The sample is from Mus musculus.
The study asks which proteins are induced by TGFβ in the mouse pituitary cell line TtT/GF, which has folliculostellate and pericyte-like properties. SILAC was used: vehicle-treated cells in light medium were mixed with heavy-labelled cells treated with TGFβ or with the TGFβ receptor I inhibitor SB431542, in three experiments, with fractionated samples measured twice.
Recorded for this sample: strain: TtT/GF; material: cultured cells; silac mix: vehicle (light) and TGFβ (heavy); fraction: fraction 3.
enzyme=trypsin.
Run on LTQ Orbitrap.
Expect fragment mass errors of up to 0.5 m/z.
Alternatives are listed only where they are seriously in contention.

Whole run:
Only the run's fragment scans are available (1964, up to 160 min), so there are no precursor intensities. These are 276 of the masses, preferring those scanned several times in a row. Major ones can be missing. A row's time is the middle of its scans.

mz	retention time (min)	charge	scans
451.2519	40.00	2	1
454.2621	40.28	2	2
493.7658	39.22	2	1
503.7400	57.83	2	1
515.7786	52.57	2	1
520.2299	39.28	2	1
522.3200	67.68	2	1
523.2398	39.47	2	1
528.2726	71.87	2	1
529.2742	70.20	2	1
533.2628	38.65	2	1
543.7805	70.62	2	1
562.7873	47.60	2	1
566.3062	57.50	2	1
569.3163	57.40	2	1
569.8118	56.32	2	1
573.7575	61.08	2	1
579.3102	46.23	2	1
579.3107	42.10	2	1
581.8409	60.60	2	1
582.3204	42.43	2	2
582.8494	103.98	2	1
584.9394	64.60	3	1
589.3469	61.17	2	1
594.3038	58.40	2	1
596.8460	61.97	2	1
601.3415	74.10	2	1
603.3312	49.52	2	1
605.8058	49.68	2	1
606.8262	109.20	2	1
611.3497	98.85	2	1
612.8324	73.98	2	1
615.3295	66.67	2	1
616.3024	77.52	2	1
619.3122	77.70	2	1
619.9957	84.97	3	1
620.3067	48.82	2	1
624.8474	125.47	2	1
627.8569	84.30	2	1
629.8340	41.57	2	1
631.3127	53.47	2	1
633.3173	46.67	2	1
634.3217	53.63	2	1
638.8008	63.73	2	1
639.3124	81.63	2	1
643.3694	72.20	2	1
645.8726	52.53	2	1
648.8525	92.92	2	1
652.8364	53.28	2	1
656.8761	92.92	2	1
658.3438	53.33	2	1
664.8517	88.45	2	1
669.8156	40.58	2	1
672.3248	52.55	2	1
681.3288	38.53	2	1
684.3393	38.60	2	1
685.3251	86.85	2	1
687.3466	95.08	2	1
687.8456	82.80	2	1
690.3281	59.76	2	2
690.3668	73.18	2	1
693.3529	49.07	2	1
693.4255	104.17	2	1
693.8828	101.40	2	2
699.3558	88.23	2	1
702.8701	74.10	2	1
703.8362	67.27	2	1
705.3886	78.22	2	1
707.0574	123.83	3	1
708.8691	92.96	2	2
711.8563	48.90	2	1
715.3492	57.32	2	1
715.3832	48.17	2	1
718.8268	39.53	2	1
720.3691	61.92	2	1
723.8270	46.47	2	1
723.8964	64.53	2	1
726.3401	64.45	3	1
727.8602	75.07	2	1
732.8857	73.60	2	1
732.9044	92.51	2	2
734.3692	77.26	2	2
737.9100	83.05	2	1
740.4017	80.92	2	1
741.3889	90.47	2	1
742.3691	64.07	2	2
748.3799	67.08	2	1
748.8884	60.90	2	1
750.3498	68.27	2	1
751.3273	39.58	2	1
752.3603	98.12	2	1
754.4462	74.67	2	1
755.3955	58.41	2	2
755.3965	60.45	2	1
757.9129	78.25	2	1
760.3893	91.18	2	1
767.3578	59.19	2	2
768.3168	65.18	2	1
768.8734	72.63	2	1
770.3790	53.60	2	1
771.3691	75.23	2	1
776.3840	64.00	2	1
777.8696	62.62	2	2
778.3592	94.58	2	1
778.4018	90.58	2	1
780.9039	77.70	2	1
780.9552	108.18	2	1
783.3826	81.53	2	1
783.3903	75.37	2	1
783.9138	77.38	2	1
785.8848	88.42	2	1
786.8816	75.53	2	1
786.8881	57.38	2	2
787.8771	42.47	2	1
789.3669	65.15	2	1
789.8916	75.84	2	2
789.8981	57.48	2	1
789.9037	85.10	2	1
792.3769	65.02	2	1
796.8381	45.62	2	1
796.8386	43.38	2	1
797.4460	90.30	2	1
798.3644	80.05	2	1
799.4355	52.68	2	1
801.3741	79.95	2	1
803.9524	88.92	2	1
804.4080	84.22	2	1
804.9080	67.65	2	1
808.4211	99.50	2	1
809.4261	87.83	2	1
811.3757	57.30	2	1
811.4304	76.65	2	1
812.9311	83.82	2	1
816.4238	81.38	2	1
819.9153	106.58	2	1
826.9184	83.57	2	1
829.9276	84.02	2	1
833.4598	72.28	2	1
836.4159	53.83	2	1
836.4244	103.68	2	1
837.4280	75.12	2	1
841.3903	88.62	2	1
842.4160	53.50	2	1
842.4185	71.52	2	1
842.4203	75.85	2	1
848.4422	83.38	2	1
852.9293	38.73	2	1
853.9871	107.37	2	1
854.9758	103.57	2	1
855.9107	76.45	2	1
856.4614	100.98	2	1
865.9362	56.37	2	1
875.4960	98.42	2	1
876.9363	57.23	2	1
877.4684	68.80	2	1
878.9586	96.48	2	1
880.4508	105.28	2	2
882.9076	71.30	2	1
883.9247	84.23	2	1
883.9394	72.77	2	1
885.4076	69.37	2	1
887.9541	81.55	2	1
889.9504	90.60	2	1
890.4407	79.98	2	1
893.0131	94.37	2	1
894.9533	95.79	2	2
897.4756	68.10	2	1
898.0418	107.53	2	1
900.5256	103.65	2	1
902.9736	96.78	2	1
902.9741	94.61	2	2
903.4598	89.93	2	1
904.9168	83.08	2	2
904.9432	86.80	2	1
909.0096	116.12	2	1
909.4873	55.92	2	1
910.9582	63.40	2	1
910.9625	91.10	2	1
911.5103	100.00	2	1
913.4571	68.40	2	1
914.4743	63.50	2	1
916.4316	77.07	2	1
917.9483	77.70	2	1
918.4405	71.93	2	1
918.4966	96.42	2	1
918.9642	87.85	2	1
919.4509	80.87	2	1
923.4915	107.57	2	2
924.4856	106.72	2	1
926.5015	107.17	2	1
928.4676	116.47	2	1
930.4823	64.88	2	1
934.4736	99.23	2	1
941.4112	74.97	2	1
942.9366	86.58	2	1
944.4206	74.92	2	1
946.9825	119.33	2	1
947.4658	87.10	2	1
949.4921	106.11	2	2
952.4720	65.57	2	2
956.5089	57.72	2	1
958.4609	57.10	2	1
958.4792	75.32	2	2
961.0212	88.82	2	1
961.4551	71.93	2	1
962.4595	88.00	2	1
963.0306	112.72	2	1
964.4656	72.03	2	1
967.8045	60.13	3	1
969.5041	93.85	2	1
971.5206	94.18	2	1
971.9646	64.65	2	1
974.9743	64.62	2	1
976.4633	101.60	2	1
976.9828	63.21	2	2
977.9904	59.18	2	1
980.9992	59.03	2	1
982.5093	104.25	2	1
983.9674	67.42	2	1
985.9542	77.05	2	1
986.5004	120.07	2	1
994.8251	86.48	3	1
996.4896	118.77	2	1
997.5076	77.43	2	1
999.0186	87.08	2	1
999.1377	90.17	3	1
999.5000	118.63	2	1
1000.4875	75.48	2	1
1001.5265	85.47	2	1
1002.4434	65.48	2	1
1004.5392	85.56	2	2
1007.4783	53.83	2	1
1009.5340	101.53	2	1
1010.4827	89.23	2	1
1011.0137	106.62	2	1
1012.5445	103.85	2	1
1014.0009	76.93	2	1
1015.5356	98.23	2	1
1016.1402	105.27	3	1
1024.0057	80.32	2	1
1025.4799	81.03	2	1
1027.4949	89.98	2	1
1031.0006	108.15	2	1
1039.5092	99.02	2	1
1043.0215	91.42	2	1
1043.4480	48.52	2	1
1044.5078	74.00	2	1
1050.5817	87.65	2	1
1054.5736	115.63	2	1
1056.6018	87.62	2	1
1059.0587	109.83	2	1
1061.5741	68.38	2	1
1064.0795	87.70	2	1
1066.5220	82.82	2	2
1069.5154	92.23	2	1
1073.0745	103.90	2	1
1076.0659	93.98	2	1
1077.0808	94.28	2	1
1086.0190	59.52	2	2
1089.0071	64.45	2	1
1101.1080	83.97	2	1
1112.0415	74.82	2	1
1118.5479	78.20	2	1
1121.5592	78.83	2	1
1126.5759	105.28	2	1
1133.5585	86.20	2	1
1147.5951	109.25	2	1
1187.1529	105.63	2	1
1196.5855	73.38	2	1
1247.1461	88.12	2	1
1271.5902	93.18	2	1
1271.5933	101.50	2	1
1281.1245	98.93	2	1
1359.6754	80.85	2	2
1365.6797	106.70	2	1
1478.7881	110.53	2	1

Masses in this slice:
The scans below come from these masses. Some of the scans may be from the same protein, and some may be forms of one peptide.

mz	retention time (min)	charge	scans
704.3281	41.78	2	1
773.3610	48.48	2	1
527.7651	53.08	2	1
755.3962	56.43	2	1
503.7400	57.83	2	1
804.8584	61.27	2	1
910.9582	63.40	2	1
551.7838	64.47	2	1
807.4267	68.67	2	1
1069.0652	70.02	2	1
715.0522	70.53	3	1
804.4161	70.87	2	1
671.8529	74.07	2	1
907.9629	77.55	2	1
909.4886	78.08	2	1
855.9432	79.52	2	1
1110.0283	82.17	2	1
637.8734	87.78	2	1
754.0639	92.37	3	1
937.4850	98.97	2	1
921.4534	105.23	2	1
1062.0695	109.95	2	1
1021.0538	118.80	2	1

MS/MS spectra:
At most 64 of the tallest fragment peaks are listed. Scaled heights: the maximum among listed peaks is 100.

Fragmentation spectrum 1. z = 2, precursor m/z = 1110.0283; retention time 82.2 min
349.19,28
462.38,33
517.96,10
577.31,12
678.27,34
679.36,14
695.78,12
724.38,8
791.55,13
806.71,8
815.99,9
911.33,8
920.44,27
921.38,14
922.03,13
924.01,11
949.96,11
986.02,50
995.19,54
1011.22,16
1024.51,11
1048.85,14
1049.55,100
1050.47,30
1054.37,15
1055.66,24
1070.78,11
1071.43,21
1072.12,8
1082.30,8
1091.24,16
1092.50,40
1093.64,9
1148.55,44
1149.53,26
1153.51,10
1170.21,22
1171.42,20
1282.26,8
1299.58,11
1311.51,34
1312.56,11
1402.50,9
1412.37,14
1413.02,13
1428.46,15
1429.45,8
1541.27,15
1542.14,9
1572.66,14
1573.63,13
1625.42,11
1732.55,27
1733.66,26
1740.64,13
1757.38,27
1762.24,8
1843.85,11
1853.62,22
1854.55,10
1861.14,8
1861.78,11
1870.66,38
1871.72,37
Candidate: MVQQC[+57.0215]C[+57.0215]TYVEEITDLPVK[+6.0201] - 0.99
From: 26S proteasome non-ATPase regulatory subunit 12 (Psmd12, Q9D8W5)
Ion assignments: 349.19 y3, 462.38 y4, 577.31 y5, 678.27 y6, 791.55 y7, 920.44 y8, 1049.55 y9, 1148.55 y10, 1311.51 y11, 1572.66 y13, 1732.55 y14, 995.19 y16++, 1071.43 b8, 1170.21 b9, 1299.58 b10, 1428.46 b11, 1870.66 b15, 986.02 y16-H2O++, 1054.37 b8-NH3, 1282.26 b10-NH3, 1625.42 b13-NH3, 1740.64 b14-NH3, 1853.62 b15-NH3, 679.36 y6 13C, 921.38 y8 13C, 1050.47 y9 13C, 1149.53 y10 13C, 1312.56 y11 13C, 1429.45 b11 13C, 1573.63 y13 13C, 1733.66 y14 13C, 1854.55 b15-NH3 13C, 1871.72 b15 13C

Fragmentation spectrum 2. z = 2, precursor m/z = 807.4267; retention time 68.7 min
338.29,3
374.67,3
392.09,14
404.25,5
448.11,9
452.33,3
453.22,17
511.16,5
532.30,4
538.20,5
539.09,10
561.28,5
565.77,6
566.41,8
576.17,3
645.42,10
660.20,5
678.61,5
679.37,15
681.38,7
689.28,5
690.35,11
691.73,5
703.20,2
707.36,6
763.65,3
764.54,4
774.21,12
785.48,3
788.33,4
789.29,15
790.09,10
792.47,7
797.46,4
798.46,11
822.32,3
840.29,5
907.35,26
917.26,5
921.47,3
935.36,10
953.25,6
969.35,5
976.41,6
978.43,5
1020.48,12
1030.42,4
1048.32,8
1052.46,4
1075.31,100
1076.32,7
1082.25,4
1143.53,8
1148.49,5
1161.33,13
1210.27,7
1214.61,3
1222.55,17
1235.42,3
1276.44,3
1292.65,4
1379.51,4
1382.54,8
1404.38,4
Candidate: AYSGSQIDILIDQGK[+6.0201] - 0.99
From: S-formylglutathione hydrolase (Esd, Q9R0P3)
Ion assignments: 338.29 y3, 453.22 y4, 679.37 y6, 792.47 y7, 907.35 y8, 1020.48 y9, 1148.49 y10, 1292.65 y12, 707.36 b7, 822.32 b8, 935.36 b9, 1048.32 b10, 1161.33 b11, 1276.44 b12, 448.11 b5-H2O, 576.17 b6-H2O, 689.28 b7-H2O, 917.26 b9-H2O, 1030.42 b10-H2O, 1143.53 b11-H2O, 690.35 y13++ or b7-NH3, 798.46 parent-H2O++

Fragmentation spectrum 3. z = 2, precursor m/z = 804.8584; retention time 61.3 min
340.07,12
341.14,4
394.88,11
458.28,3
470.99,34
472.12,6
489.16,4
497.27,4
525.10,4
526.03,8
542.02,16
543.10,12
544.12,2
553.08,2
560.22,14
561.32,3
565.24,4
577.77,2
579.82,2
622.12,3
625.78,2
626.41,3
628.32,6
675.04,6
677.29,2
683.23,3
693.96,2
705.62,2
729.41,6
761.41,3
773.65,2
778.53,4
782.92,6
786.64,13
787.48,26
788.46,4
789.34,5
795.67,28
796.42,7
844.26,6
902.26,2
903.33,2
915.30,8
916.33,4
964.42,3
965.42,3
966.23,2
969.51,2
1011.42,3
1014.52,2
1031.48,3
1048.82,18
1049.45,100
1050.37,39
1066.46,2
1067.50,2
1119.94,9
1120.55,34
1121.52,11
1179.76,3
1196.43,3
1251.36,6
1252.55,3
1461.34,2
Candidate: ENNMAPYYEALC[+57.0215]K[+6.0201] - 0.99
From: 26S proteasome non-ATPase regulatory subunit 6 (Psmd6, Q99JI4)
Ion assignments: 497.27 y4, 789.34 y6, 1049.45 y8, 1120.55 y9, 489.16 b4, 560.22 b5, 1031.48 y8-H2O, 340.07 b3-H2O, 470.99 b4-H2O, 542.02 b5-H2O, 965.42 b8-H2O, 795.67 parent-H2O++, 561.32 b5 13C, 1050.37 y8 13C, 1121.52 y9 13C

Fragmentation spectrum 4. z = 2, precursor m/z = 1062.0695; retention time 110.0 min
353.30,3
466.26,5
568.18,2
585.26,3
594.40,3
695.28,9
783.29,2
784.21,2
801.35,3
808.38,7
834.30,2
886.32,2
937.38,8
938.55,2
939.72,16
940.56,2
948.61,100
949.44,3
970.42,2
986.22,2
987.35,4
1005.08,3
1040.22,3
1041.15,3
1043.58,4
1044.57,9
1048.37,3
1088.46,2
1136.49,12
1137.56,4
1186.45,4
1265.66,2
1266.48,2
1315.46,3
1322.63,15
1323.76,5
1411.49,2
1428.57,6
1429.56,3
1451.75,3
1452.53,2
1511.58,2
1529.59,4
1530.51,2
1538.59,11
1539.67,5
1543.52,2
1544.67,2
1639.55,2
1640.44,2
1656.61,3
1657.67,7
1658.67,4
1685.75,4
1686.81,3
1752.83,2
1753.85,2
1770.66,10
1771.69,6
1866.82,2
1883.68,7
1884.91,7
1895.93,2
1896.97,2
Candidate: NLPLFSEGEAQELTQILSK[+6.0201] - 0.99
From: Synaptosomal-associated protein 47 (Snap47, Q8R570)
Ion assignments: 353.30 y3, 466.26 y4, 594.40 y5, 695.28 y6, 808.38 y7, 937.38 y8, 1136.49 y10, 1265.66 y11, 1322.63 y12, 1451.75 y13, 1538.59 y14, 1685.75 y15, 948.61 y17++, 1005.08 y18++, 585.26 b5, 801.35 b7, 987.35 b9, 1186.45 b11, 1315.46 b12, 1428.57 b13, 1529.59 b14, 1657.67 b15, 1770.66 b16, 1048.37 y9-NH3, 568.18 b5-NH3, 783.29 b7-H2O, 784.21 b7-NH3, 1040.22 b10-H2O, 1411.49 b13-NH3, 1511.58 b14-H2O, 1866.82 b17-NH3, 939.72 y17-H2O++ or y17-NH3++, 938.55 y8 13C, 1137.56 y10 13C, 1266.48 y11 13C, 1323.76 y12 13C, 1429.56 b13 13C, 1530.51 b14 13C, 1539.67 y14 13C, 1658.67 b15 13C, 1686.81 y15 13C, 1771.69 b16 13C

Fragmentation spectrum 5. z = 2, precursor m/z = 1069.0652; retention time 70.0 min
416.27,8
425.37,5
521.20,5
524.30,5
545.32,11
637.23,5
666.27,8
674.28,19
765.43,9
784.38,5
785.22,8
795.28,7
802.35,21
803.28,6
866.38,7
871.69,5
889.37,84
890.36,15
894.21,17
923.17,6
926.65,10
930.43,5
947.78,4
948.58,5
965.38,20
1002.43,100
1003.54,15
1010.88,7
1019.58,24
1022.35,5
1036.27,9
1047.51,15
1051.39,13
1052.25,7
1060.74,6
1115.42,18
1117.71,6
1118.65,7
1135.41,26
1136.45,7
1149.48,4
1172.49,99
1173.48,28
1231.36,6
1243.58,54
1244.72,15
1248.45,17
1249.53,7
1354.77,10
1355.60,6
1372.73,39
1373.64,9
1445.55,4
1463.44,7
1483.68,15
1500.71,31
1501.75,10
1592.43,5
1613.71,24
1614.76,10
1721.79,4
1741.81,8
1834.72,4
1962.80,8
Candidate: VPAQQLQEAGILSQEELQR - 0.99
From: Plectin (Plec, Q9QXS1)
Ion assignments: 416.27 y3, 545.32 y4, 674.28 y5, 802.35 y6, 889.37 y7, 1002.43 y8, 1115.42 y9, 1172.49 y10, 1243.58 y11, 1372.73 y12, 1500.71 y13, 1613.71 y14, 1741.81 y15, 1019.58 y18++, 524.30 b5, 637.23 b6, 765.43 b7, 894.21 b8, 965.38 b9, 1022.35 b10, 1135.41 b11, 1248.45 b12, 1721.79 b16, 1834.72 b17, 1962.80 b18, 784.38 y6-H2O, 785.22 y6-NH3, 1483.68 y13-NH3, 926.65 y16-H2O++, 948.58 b9-NH3, 1117.71 b11-H2O, 1118.65 b11-NH3, 1445.55 b14-H2O, 866.38 a8, 803.28 y6 13C, 890.36 y7 13C, 1003.54 y8 13C, 1136.45 b11 13C, 1173.48 y10 13C, 1244.72 y11 13C, 1249.53 b12 13C, 1373.64 y12 13C, 1501.75 y13 13C, 1614.76 y14 13C

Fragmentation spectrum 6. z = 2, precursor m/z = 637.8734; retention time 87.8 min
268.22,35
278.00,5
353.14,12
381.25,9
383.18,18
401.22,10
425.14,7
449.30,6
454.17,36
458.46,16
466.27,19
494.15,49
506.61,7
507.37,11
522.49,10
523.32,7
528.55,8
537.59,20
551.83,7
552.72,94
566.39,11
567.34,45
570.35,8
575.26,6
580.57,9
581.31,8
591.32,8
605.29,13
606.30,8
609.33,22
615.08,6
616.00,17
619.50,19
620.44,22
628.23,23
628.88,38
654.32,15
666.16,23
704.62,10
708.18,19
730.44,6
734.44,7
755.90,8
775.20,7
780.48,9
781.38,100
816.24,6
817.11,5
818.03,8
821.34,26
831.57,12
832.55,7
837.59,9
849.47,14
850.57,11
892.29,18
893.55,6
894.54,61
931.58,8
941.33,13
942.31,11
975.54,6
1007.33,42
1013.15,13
Candidate: LGPLLDVLADSR[+6.0201] - 0.99
From: Mannosyl-oligosaccharide glucosidase (Mogs, Q80UM7)
Ion assignments: 383.18 y3, 454.17 y4, 567.34 y5, 666.16 y6, 781.38 y7, 894.54 y8, 1007.33 y9, 552.72 y10++, 381.25 b4, 494.15 b5, 609.33 b6, 708.18 b7, 821.34 b8, 591.32 b6-H2O, 353.14 a4, 466.27 a5, 268.22 y2 or b3, 581.31 y11++ or a6, 628.88 parent-H2O++

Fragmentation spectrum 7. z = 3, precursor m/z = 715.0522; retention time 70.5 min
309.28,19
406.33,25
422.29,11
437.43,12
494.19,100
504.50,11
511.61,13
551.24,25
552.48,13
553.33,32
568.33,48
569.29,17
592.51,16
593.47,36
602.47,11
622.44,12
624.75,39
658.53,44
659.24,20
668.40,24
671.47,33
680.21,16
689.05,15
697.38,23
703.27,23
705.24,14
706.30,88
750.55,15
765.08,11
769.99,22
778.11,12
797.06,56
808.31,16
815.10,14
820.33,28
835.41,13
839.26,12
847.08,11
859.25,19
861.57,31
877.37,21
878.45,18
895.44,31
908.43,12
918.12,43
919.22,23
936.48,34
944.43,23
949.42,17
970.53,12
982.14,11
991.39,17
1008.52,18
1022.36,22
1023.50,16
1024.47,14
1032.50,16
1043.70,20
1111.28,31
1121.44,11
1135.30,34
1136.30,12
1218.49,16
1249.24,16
Against scan 5, the neutral mass is about 6.02 Da heavier. Recurring here: scan 5's b11. Shifted by that mass: that scan's y3 to 422.29, y4 to 551.24, y5 to 680.21, y6 to 808.31, y7 to 895.44.
Candidate: VPAQQLQEAGILSQEELQR[+6.0201] - 0.99
From: Plectin (Plec, Q9QXS1)
Ion assignments: 309.28 y2, 422.29 y3, 551.24 y4, 680.21 y5, 808.31 y6, 895.44 y7, 1008.52 y8, 1121.44 y9, 511.61 b10++, 1135.30 b11, 568.33 b11++, 624.75 b12++, 668.40 b13++, 797.06 b15++, 861.57 b16++, 918.12 b17++, 982.14 b18++, 991.39 y8-NH3, 877.37 b8-NH3 or y7-H2O, 1022.36 b10 or y18++, 1136.30 b11 13C

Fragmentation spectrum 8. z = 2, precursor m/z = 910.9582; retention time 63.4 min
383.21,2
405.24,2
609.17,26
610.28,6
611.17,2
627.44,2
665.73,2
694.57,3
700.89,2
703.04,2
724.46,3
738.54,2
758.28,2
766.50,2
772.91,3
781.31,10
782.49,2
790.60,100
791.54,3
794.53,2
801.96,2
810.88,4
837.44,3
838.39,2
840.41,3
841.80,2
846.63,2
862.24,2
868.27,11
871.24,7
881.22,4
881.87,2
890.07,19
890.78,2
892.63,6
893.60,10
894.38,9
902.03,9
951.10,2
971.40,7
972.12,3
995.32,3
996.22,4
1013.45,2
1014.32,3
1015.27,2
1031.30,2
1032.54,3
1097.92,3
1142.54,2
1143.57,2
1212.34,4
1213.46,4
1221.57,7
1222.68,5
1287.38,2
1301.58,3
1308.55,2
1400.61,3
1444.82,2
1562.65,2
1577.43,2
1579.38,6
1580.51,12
Candidate: LQPSSSPETGLDPFPSR[+6.0201] - 0.99
From: Ataxin-2-like protein (Atxn2l, Q7TQH0)
Ion assignments: 609.17 y5, 724.46 y6, 837.44 y7, 995.32 y9, 1221.57 y11, 790.60 y15++, 1212.34 b12, 1562.65 y15-NH3, 781.31 y15-H2O++, 902.03 parent-H2O++, 610.28 y5 13C, 838.39 y7 13C, 1213.46 b12 13C, 1222.68 y11 13C

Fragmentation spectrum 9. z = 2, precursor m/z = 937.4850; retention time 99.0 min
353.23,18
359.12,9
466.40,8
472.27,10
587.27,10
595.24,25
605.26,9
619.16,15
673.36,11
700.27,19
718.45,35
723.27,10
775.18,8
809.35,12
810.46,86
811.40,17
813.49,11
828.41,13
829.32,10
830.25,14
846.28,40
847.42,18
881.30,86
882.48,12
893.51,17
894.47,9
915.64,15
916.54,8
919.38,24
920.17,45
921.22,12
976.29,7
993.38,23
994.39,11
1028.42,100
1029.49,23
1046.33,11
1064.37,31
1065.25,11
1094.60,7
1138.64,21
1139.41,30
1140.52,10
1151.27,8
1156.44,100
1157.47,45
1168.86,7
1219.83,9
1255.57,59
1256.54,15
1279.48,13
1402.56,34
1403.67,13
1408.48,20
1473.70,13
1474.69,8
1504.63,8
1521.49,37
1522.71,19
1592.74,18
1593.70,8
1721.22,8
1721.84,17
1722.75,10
Candidate: ITGEAFVQFASQELAEK[+6.0201] - 0.99
From: Heterogeneous nuclear ribonucleoprotein F (Hnrnpf, Q9Z2X1)
Ion assignments: 353.23 y3, 595.24 y5, 723.27 y6, 810.46 y7, 881.30 y8, 1028.42 y9, 1156.44 y10, 1255.57 y11, 1402.56 y12, 1473.70 y13, 830.25 y15++, 472.27 b5, 619.16 b6, 718.45 b7, 846.28 b8, 993.38 b9, 1064.37 b10, 1279.48 b12, 1408.48 b13, 1521.49 b14, 1592.74 b15, 1721.84 b16, 1139.41 y10-NH3, 700.27 b7-H2O, 976.29 b9-NH3, 1046.33 b10-H2O, 1504.63 b14-NH3, 811.40 y7 13C, 847.42 b8 13C, 882.48 y8 13C, 994.39 b9 13C, 1029.49 y9 13C, 1065.25 b10 13C, 1140.52 y10-NH3 13C, 1157.47 y10 13C, 1256.54 y11 13C, 1403.67 y12 13C, 1474.69 y13 13C, 1593.70 b15 13C, 1722.75 b16 13C

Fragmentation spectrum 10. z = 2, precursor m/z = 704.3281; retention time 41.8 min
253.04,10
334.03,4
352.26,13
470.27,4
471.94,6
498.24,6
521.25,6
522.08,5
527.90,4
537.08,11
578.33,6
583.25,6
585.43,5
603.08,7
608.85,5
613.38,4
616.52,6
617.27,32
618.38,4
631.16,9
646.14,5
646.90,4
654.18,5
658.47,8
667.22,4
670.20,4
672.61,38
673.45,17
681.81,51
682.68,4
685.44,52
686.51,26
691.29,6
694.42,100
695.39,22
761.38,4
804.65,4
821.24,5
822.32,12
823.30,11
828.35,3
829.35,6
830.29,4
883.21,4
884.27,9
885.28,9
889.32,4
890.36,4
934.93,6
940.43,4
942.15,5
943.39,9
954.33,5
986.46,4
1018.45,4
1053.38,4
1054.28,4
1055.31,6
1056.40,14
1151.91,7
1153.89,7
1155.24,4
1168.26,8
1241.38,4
Candidate: DHVLLC[+57.0215]EGEDSK[+6.0201] - 0.90
From: Jupiter microtubule associated homolog 2 (Jpt2, Q6PGH2)
Ion assignments: 670.20 y6, 943.39 y8, 1056.40 y9, 253.04 b2, 352.26 b3, 578.33 b5, 1053.38 b9, 334.03 b3-H2O, 1054.28 b9 13C

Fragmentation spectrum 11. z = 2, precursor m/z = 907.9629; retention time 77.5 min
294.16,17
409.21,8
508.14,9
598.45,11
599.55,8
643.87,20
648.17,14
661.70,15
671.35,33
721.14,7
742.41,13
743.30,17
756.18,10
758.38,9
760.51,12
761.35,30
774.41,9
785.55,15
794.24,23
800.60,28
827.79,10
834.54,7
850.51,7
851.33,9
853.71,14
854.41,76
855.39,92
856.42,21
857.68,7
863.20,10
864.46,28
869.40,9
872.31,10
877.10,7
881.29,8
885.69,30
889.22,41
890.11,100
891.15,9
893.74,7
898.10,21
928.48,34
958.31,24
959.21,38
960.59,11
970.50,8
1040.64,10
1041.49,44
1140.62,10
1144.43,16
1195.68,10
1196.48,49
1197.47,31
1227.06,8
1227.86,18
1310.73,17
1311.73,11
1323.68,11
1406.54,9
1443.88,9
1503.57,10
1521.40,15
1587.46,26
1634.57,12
Candidate: VQSGSESVIQEYVDLR[+6.0201] - 0.99
From: Plectin (Plec, Q9QXS1)
Ion assignments: 294.16 y2, 409.21 y3, 508.14 y4, 671.35 y5, 800.60 y6, 928.48 y7, 1041.49 y8, 1140.62 y9, 1227.86 y10, 1443.88 y12, 774.41 b8, 1144.43 b11, 1406.54 b13, 1634.57 b15, 785.55 y14-H2O++, 756.18 b8-H2O, 869.40 b9-H2O, 1503.57 b14-H2O

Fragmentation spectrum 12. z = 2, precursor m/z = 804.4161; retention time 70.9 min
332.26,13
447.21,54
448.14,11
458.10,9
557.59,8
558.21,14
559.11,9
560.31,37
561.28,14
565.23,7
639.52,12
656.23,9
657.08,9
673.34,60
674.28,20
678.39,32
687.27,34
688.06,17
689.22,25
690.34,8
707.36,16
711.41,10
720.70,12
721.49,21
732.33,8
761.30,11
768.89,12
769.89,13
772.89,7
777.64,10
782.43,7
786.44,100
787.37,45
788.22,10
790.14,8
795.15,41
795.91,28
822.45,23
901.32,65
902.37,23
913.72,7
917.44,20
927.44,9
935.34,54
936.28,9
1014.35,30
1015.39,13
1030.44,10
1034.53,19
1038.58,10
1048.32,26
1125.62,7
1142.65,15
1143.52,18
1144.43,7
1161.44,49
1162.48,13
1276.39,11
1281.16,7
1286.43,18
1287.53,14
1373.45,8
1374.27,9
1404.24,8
Relative to scan 2, the neutral mass is about 6.02 Da lighter. Recurring here: that scan's b7, b8, b9, b10, b11 and b12. Moved by the same mass: that scan's y3 to 332.26, y4 to 447.21, y6 to 673.34, y7 to 786.44, y8 to 901.32.
Candidate: AYSGSQIDILIDQGK - 0.99
From: S-formylglutathione hydrolase (Esd, Q9R0P3)
Ion assignments: 332.26 y3, 447.21 y4, 560.31 y5, 673.34 y6, 786.44 y7, 901.32 y8, 1014.35 y9, 1142.65 y10, 1286.43 y12, 1373.45 y13, 687.27 y13++, 768.89 y14++, 707.36 b7, 822.45 b8, 935.34 b9, 1048.32 b10, 1161.44 b11, 1276.39 b12, 656.23 y6-NH3, 1125.62 y10-NH3, 689.22 b7-H2O, 917.44 b9-H2O, 1030.44 b10-H2O, 1143.52 b11-H2O, 795.15 parent-H2O++, 561.28 y5 13C, 674.28 y6 13C, 787.37 y7 13C, 902.37 y8 13C, 936.28 b9 13C, 1015.39 y9 13C, 1162.48 b11 13C, 1287.53 y12 13C, 1374.27 y13 13C

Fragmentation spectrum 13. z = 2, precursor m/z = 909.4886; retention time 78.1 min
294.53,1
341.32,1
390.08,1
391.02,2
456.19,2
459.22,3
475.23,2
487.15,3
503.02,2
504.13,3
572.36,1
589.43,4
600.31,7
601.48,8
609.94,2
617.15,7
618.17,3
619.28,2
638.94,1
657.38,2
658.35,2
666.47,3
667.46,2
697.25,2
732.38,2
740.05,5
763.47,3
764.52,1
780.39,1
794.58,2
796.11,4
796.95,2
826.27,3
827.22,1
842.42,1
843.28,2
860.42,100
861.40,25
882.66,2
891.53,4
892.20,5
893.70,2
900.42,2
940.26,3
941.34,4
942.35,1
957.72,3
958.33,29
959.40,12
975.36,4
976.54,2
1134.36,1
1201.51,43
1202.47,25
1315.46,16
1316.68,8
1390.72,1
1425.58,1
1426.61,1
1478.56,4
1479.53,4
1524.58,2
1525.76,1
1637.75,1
Candidate: LLIYNPEDPPGSEVLR[+6.0201] - 0.99
From: Serum paraoxonase/lactonase 3 (Pon3, Q62087)
Ion assignments: 763.47 y7, 860.42 y8, 975.36 y9, 1201.51 y11, 1315.46 y12, 658.35 y12++, 1478.56 y13, 617.15 b5, 843.28 b7, 958.33 b8, 1425.58 b13, 1524.58 b14, 1637.75 b15, 504.13 y4-H2O, 600.31 b5-NH3, 697.25 b6-NH3, 826.27 b7-NH3, 940.26 b8-H2O, 941.34 b8-NH3, 900.42 parent-H2O++, 618.17 b5 13C, 764.52 y7 13C, 827.22 b7-NH3 13C, 861.40 y8 13C, 942.35 b8-NH3 13C, 959.40 b8 13C, 976.54 y9 13C, 1202.47 y11 13C, 1525.76 b14 13C

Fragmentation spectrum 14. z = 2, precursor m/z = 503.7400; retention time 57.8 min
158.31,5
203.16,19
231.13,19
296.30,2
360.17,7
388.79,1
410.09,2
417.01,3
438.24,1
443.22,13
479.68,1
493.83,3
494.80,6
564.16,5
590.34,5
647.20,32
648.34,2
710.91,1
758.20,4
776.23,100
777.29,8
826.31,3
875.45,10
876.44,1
Candidate: MVEGFFDR[+6.0201] - 0.99
From: Glutamate dehydrogenase 1, mitochondrial (Glud1, P26443)
Ion assignments: 443.22 y3, 590.34 y4, 647.20 y5, 776.23 y6, 875.45 y7, 231.13 b2, 360.17 b3, 417.01 b4, 564.16 b5, 826.31 b7, 758.20 y6-H2O, 203.16 a2, 494.80 parent-H2O++, 648.34 y5 13C, 777.29 y6 13C, 876.44 y7 13C

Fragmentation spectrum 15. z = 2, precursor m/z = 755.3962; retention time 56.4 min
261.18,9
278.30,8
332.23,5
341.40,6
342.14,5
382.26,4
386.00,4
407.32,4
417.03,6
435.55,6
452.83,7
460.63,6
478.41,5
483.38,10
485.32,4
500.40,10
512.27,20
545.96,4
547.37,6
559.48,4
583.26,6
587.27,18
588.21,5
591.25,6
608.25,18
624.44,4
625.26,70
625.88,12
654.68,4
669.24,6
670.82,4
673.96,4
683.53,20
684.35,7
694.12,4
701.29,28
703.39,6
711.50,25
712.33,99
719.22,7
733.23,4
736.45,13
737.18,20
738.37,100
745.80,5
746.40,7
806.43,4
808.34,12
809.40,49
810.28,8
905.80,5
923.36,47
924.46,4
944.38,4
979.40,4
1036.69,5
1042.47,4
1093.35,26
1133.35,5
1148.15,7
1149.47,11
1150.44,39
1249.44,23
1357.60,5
Candidate: IFVGGLNPEATEEK[+6.0201] - 0.99
From: Heterogeneous nuclear ribonucleoprotein A/B (Hnrnpab, Q99020)
Ion assignments: 512.27 y4, 583.26 y5, 712.33 y6, 809.40 y7, 923.36 y8, 1093.35 y10, 547.37 y10++, 1150.44 y11, 1249.44 y12, 625.26 y12++, 261.18 b2, 417.03 b4, 587.27 b6, 701.29 b7, 1357.60 b13, 342.14 b3-H2O, 332.23 a3, 746.40 parent-H2O++, 588.21 b6 13C, 810.28 y7 13C, 924.46 y8 13C

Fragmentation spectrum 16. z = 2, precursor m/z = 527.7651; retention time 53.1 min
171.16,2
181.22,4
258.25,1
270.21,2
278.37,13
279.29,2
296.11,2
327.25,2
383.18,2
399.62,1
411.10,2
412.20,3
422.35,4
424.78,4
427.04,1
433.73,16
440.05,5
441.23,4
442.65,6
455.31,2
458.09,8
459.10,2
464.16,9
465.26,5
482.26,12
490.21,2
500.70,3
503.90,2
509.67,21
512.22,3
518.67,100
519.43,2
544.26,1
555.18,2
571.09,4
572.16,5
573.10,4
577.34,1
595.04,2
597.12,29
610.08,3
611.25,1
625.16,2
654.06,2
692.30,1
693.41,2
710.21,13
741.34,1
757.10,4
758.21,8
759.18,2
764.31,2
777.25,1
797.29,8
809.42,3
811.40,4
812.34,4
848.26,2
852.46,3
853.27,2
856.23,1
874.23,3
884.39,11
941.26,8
Candidate: LGSSLDWDR[+6.0201] - 0.99
From: Valine--tRNA ligase (Vars1, Q9Z1Q9)
Ion assignments: 482.26 y3, 597.12 y4, 710.21 y5, 797.29 y6, 884.39 y7, 442.65 y7++, 941.26 y8, 458.09 b5, 573.10 b6, 874.23 b8, 464.16 y3-H2O, 433.73 y7-H2O++, 440.05 b5-H2O, 518.67 parent-H2O++, 459.10 b5 13C

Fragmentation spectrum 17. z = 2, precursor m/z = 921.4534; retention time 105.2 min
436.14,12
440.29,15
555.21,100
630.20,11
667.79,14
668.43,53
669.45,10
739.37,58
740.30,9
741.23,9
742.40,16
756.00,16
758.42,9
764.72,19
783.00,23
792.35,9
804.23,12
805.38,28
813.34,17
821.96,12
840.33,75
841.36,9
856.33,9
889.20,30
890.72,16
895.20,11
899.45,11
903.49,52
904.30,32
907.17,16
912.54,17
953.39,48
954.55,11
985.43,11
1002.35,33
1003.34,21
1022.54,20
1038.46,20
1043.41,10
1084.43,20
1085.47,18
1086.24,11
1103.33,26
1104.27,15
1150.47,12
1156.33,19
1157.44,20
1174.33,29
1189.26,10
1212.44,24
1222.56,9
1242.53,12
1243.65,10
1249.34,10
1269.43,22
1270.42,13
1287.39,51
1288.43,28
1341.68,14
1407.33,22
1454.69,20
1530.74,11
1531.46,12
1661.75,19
Candidate: MQQLEQMLTALDQMR[+6.0201] - 0.99
From: Signal transducer and activator of transcription 3 (Stat3, P42227)
Ion assignments: 440.29 y3, 555.21 y4, 668.43 y5, 739.37 y6, 840.33 y7, 953.39 y8, 1084.43 y9, 1212.44 y10, 1341.68 y11, 1454.69 y12, 630.20 b5, 758.42 b6, 889.20 b7, 1002.35 b8, 1103.33 b9, 1174.33 b10, 1287.39 b11, 1530.74 b13, 1661.75 b14, 985.43 b8-NH3, 1156.33 b10-H2O, 1157.44 b10-NH3, 1269.43 b11-H2O, 912.54 parent-H2O++, 669.45 y5 13C, 841.36 y7 13C, 954.55 y8 13C, 1003.34 b8 13C, 1104.27 b9 13C, 1270.42 b11-H2O 13C, 1288.43 b11 13C

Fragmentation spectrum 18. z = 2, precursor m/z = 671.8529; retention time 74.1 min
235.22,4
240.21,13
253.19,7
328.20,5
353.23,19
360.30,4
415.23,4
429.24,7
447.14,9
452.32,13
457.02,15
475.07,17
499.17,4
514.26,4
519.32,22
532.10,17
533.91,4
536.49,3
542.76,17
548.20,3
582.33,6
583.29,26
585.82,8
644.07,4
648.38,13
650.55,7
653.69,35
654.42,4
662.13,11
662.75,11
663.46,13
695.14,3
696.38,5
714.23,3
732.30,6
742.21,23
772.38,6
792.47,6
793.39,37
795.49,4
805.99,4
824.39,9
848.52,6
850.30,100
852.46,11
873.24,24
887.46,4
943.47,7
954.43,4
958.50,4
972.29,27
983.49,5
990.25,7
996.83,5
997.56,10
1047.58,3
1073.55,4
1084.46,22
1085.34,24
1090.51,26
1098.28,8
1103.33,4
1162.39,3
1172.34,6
Candidate: EESFGPIMVISK[+6.0201] - 0.99
From: Mitochondrial 10-formyltetrahydrofolate dehydrogenase (Aldh1l2, Q8K009)
Ion assignments: 240.21 y2, 353.23 y3, 452.32 y4, 583.29 y5, 696.38 y6, 793.39 y7, 850.30 y8, 997.56 y9, 1084.46 y10, 542.76 y10++, 990.25 b9, 1103.33 b10, 328.20 b3-H2O, 475.07 b4-H2O, 532.10 b5-H2O, 742.21 b7-H2O, 873.24 b8-H2O, 972.29 b9-H2O, 1085.34 b10-H2O, 732.30 a7, 662.75 parent-H2O++

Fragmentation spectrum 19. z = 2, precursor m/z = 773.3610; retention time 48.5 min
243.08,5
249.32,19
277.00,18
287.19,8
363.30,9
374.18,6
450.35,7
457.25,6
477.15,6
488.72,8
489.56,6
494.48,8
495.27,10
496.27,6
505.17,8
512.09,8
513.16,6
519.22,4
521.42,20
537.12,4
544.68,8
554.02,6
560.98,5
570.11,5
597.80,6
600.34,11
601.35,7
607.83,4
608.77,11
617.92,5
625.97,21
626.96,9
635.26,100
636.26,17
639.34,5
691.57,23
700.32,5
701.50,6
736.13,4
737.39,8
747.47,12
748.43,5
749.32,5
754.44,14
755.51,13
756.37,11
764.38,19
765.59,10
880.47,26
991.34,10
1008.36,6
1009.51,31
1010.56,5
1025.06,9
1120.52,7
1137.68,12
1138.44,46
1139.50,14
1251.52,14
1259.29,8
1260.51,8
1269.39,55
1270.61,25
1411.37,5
Candidate: YLMEEDEDAYK[+6.0201]K[+6.0201] - 0.99
From: Large ribosomal subunit protein uL18 (Rpl5, P47962)
Ion assignments: 287.19 y2, 450.35 y3, 521.42 y4, 880.47 y7, 1009.51 y8, 505.17 y8++, 1138.44 y9, 1269.39 y10, 635.26 y10++, 277.00 b2, 537.12 b4, 1259.29 b10, 747.47 y6-H2O, 1120.52 y9-H2O, 1251.52 y10-H2O, 519.22 b4-H2O, 1008.36 b8-NH3, 249.32 a2, 764.38 parent-H2O++, 1010.56 y8 13C, 1139.50 y9 13C

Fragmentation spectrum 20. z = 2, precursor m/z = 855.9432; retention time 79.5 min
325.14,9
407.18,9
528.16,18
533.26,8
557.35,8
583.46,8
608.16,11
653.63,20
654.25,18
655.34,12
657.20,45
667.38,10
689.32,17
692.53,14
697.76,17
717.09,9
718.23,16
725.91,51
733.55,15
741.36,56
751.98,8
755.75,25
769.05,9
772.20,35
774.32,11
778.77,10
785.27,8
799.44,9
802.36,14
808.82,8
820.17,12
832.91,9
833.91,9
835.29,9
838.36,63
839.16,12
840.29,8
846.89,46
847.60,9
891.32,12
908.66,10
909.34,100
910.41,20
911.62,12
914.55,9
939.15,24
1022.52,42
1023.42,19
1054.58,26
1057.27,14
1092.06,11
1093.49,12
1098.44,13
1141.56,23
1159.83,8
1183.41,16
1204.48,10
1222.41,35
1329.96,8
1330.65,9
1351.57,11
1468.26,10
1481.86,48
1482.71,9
Candidate: LFVEEAIHDEFVTR[+6.0201] - 0.99
From: Mitochondrial 10-formyltetrahydrofolate dehydrogenase (Aldh1l2, Q8K009)
Ion assignments: 528.16 y4, 657.20 y5, 772.20 y6, 909.34 y7, 1022.52 y8, 1093.49 y9, 1222.41 y10, 1351.57 y11, 725.91 y12++, 799.44 y13++, 689.32 b6, 802.36 b7, 1054.58 b9, 1183.41 b10, 1330.65 b11, 891.32 y7-H2O, 1204.48 y10-H2O, 846.89 parent-H2O++, 910.41 y7 13C, 1023.42 y8 13C

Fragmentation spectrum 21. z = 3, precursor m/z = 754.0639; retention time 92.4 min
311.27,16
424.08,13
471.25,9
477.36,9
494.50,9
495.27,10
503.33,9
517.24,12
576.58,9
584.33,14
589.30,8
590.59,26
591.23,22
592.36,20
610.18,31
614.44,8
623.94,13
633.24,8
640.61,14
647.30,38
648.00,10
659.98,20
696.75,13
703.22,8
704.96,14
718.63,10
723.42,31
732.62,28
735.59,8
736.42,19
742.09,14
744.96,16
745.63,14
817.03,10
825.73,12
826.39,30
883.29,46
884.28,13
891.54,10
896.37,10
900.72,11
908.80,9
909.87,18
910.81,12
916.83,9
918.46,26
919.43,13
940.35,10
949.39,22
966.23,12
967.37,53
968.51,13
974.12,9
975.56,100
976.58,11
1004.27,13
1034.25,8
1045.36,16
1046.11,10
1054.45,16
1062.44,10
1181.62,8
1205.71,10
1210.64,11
Candidate: VAEEHAPSIVFIDEIDAIGTK[+6.0201] - 0.99
From: 26S proteasome regulatory subunit 4 (Psmc1, P62192)
Ion assignments: 311.27 y3, 424.08 y4, 495.27 y5, 610.18 y6, 723.42 y7, 967.37 y9, 614.44 y11++, 916.83 y17++, 517.24 b10++, 647.30 b12++, 704.96 b13++, 826.39 b15++, 883.29 b16++, 975.56 b18++, 1004.27 b19++, 1054.45 b20++, 949.39 y9-H2O, 817.03 b15-H2O++, 968.51 y9 13C

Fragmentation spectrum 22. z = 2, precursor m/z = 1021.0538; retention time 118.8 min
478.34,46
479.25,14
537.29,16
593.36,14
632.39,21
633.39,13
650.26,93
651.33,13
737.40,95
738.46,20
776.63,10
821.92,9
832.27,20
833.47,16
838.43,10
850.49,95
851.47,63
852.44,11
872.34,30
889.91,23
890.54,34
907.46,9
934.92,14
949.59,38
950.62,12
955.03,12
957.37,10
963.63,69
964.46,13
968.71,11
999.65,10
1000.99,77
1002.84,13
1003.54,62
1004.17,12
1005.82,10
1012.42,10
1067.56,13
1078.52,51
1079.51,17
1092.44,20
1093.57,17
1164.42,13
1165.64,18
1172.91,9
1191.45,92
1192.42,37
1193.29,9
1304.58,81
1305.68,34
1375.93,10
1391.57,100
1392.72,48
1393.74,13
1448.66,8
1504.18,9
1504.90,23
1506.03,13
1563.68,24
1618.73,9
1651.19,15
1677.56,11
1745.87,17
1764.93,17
Candidate: DGHNLISLLEVLSGDSLPR[+6.0201] - 0.99
From: Plectin (Plec, Q9QXS1)
Ion assignments: 478.34 y4, 593.36 y5, 949.59 y9, 1078.52 y10, 1391.57 y13, 1504.90 y14, 934.92 y17++, 537.29 b5, 1092.44 b10, 1448.66 b14, 1563.68 b15, 832.27 b8-H2O, 1745.87 b17-H2O, 632.39 b6-H2O or y6-H2O, 650.26 y6 or b6, 737.40 y7 or b7, 850.49 y8 or b8, 963.63 y18++ or b9, 1191.45 y11 or b11, 1304.58 y12 or b12, 479.25 y4 13C, 950.62 y9 13C, 1079.51 y10 13C, 1093.57 b10 13C, 1392.72 y13 13C, 1506.03 y14 13C

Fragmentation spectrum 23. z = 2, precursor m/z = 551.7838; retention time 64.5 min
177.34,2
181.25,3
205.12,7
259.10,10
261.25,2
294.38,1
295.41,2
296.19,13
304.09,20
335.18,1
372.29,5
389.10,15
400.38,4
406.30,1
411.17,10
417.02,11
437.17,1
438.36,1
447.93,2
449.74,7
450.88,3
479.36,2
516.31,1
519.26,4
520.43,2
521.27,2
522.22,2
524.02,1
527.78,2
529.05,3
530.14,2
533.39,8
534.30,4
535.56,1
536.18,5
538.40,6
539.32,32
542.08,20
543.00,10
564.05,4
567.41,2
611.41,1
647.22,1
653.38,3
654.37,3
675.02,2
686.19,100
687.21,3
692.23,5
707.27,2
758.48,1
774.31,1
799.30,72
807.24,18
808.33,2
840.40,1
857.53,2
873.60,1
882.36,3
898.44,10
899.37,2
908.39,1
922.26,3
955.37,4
Candidate: FGVLFQDDR[+6.0201] - 0.99
From: Costars family protein ABRACL (Abracl, Q4KML4)
Ion assignments: 181.25 y1, 296.19 y2, 411.17 y3, 539.32 y4, 686.19 y5, 799.30 y6, 898.44 y7, 449.74 y7++, 955.37 y8, 205.12 b2, 304.09 b3, 417.02 b4, 564.05 b5, 692.23 b6, 807.24 b7, 922.26 b8, 522.22 y4-NH3, 389.10 a4, 536.18 a5, 687.21 y5 13C, 808.33 b7 13C, 899.37 y7 13C

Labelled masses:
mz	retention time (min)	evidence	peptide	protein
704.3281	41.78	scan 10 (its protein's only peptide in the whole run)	DHVLLC[+57.0215]EGEDSK[+6.0201]	Jpt2 (rests on one peptide)
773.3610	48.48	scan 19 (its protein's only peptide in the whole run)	YLMEEDEDAYK[+6.0201]K[+6.0201]	Rpl5 (rests on one peptide)
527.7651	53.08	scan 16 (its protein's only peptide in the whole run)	LGSSLDWDR[+6.0201]	Vars1 (rests on one peptide)
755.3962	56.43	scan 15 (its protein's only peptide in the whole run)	IFVGGLNPEATEEK[+6.0201]	Hnrnpab (rests on one peptide)
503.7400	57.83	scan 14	MVEGFFDR[+6.0201]	Glud1
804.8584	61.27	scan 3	ENNMAPYYEALC[+57.0215]K[+6.0201]	Psmd6
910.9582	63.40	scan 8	LQPSSSPETGLDPFPSR[+6.0201]	Atxn2l
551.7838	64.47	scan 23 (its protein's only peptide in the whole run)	FGVLFQDDR[+6.0201]	Abracl (rests on one peptide)
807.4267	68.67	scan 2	AYSGSQIDILIDQGK[+6.0201]	Esd
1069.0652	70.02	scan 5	VPAQQLQEAGILSQEELQR	Plec
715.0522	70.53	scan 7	VPAQQLQEAGILSQEELQR[+6.0201]	Plec
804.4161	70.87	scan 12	AYSGSQIDILIDQGK	Esd
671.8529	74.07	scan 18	EESFGPIMVISK[+6.0201]	Aldh1l2
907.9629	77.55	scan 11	VQSGSESVIQEYVDLR[+6.0201]	Plec
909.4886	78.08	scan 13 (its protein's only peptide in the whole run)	LLIYNPEDPPGSEVLR[+6.0201]	Pon3 (rests on one peptide)
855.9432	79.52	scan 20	LFVEEAIHDEFVTR[+6.0201]	Aldh1l2
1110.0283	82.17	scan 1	MVQQC[+57.0215]C[+57.0215]TYVEEITDLPVK[+6.0201]	Psmd12
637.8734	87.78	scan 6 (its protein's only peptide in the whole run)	LGPLLDVLADSR[+6.0201]	Mogs (rests on one peptide)
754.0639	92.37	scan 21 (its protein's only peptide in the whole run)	VAEEHAPSIVFIDEIDAIGTK[+6.0201]	Psmc1 (rests on one peptide)
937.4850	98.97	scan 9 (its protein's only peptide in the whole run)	ITGEAFVQFASQELAEK[+6.0201]	Hnrnpf (rests on one peptide)
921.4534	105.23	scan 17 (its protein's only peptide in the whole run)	MQQLEQMLTALDQMR[+6.0201]	Stat3 (rests on one peptide)
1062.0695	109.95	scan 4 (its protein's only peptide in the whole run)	NLPLFSEGEAQELTQILSK[+6.0201]	Snap47 (rests on one peptide)
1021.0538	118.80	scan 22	DGHNLISLLEVLSGDSLPR[+6.0201]	Plec

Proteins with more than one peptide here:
- Scans 5, 7, 11 and 22: 3 peptides of Plectin (Plec, Q9QXS1). These scans cover residues 220-238, 1450-1465 and 2797-2815 of its 4691 residues.
- Scans 18 and 20: 2 peptides of Mitochondrial 10-formyltetrahydrofolate dehydrogenase (Aldh1l2, Q8K009). These scans cover residues 734-747 and 824-835 of its 923 residues.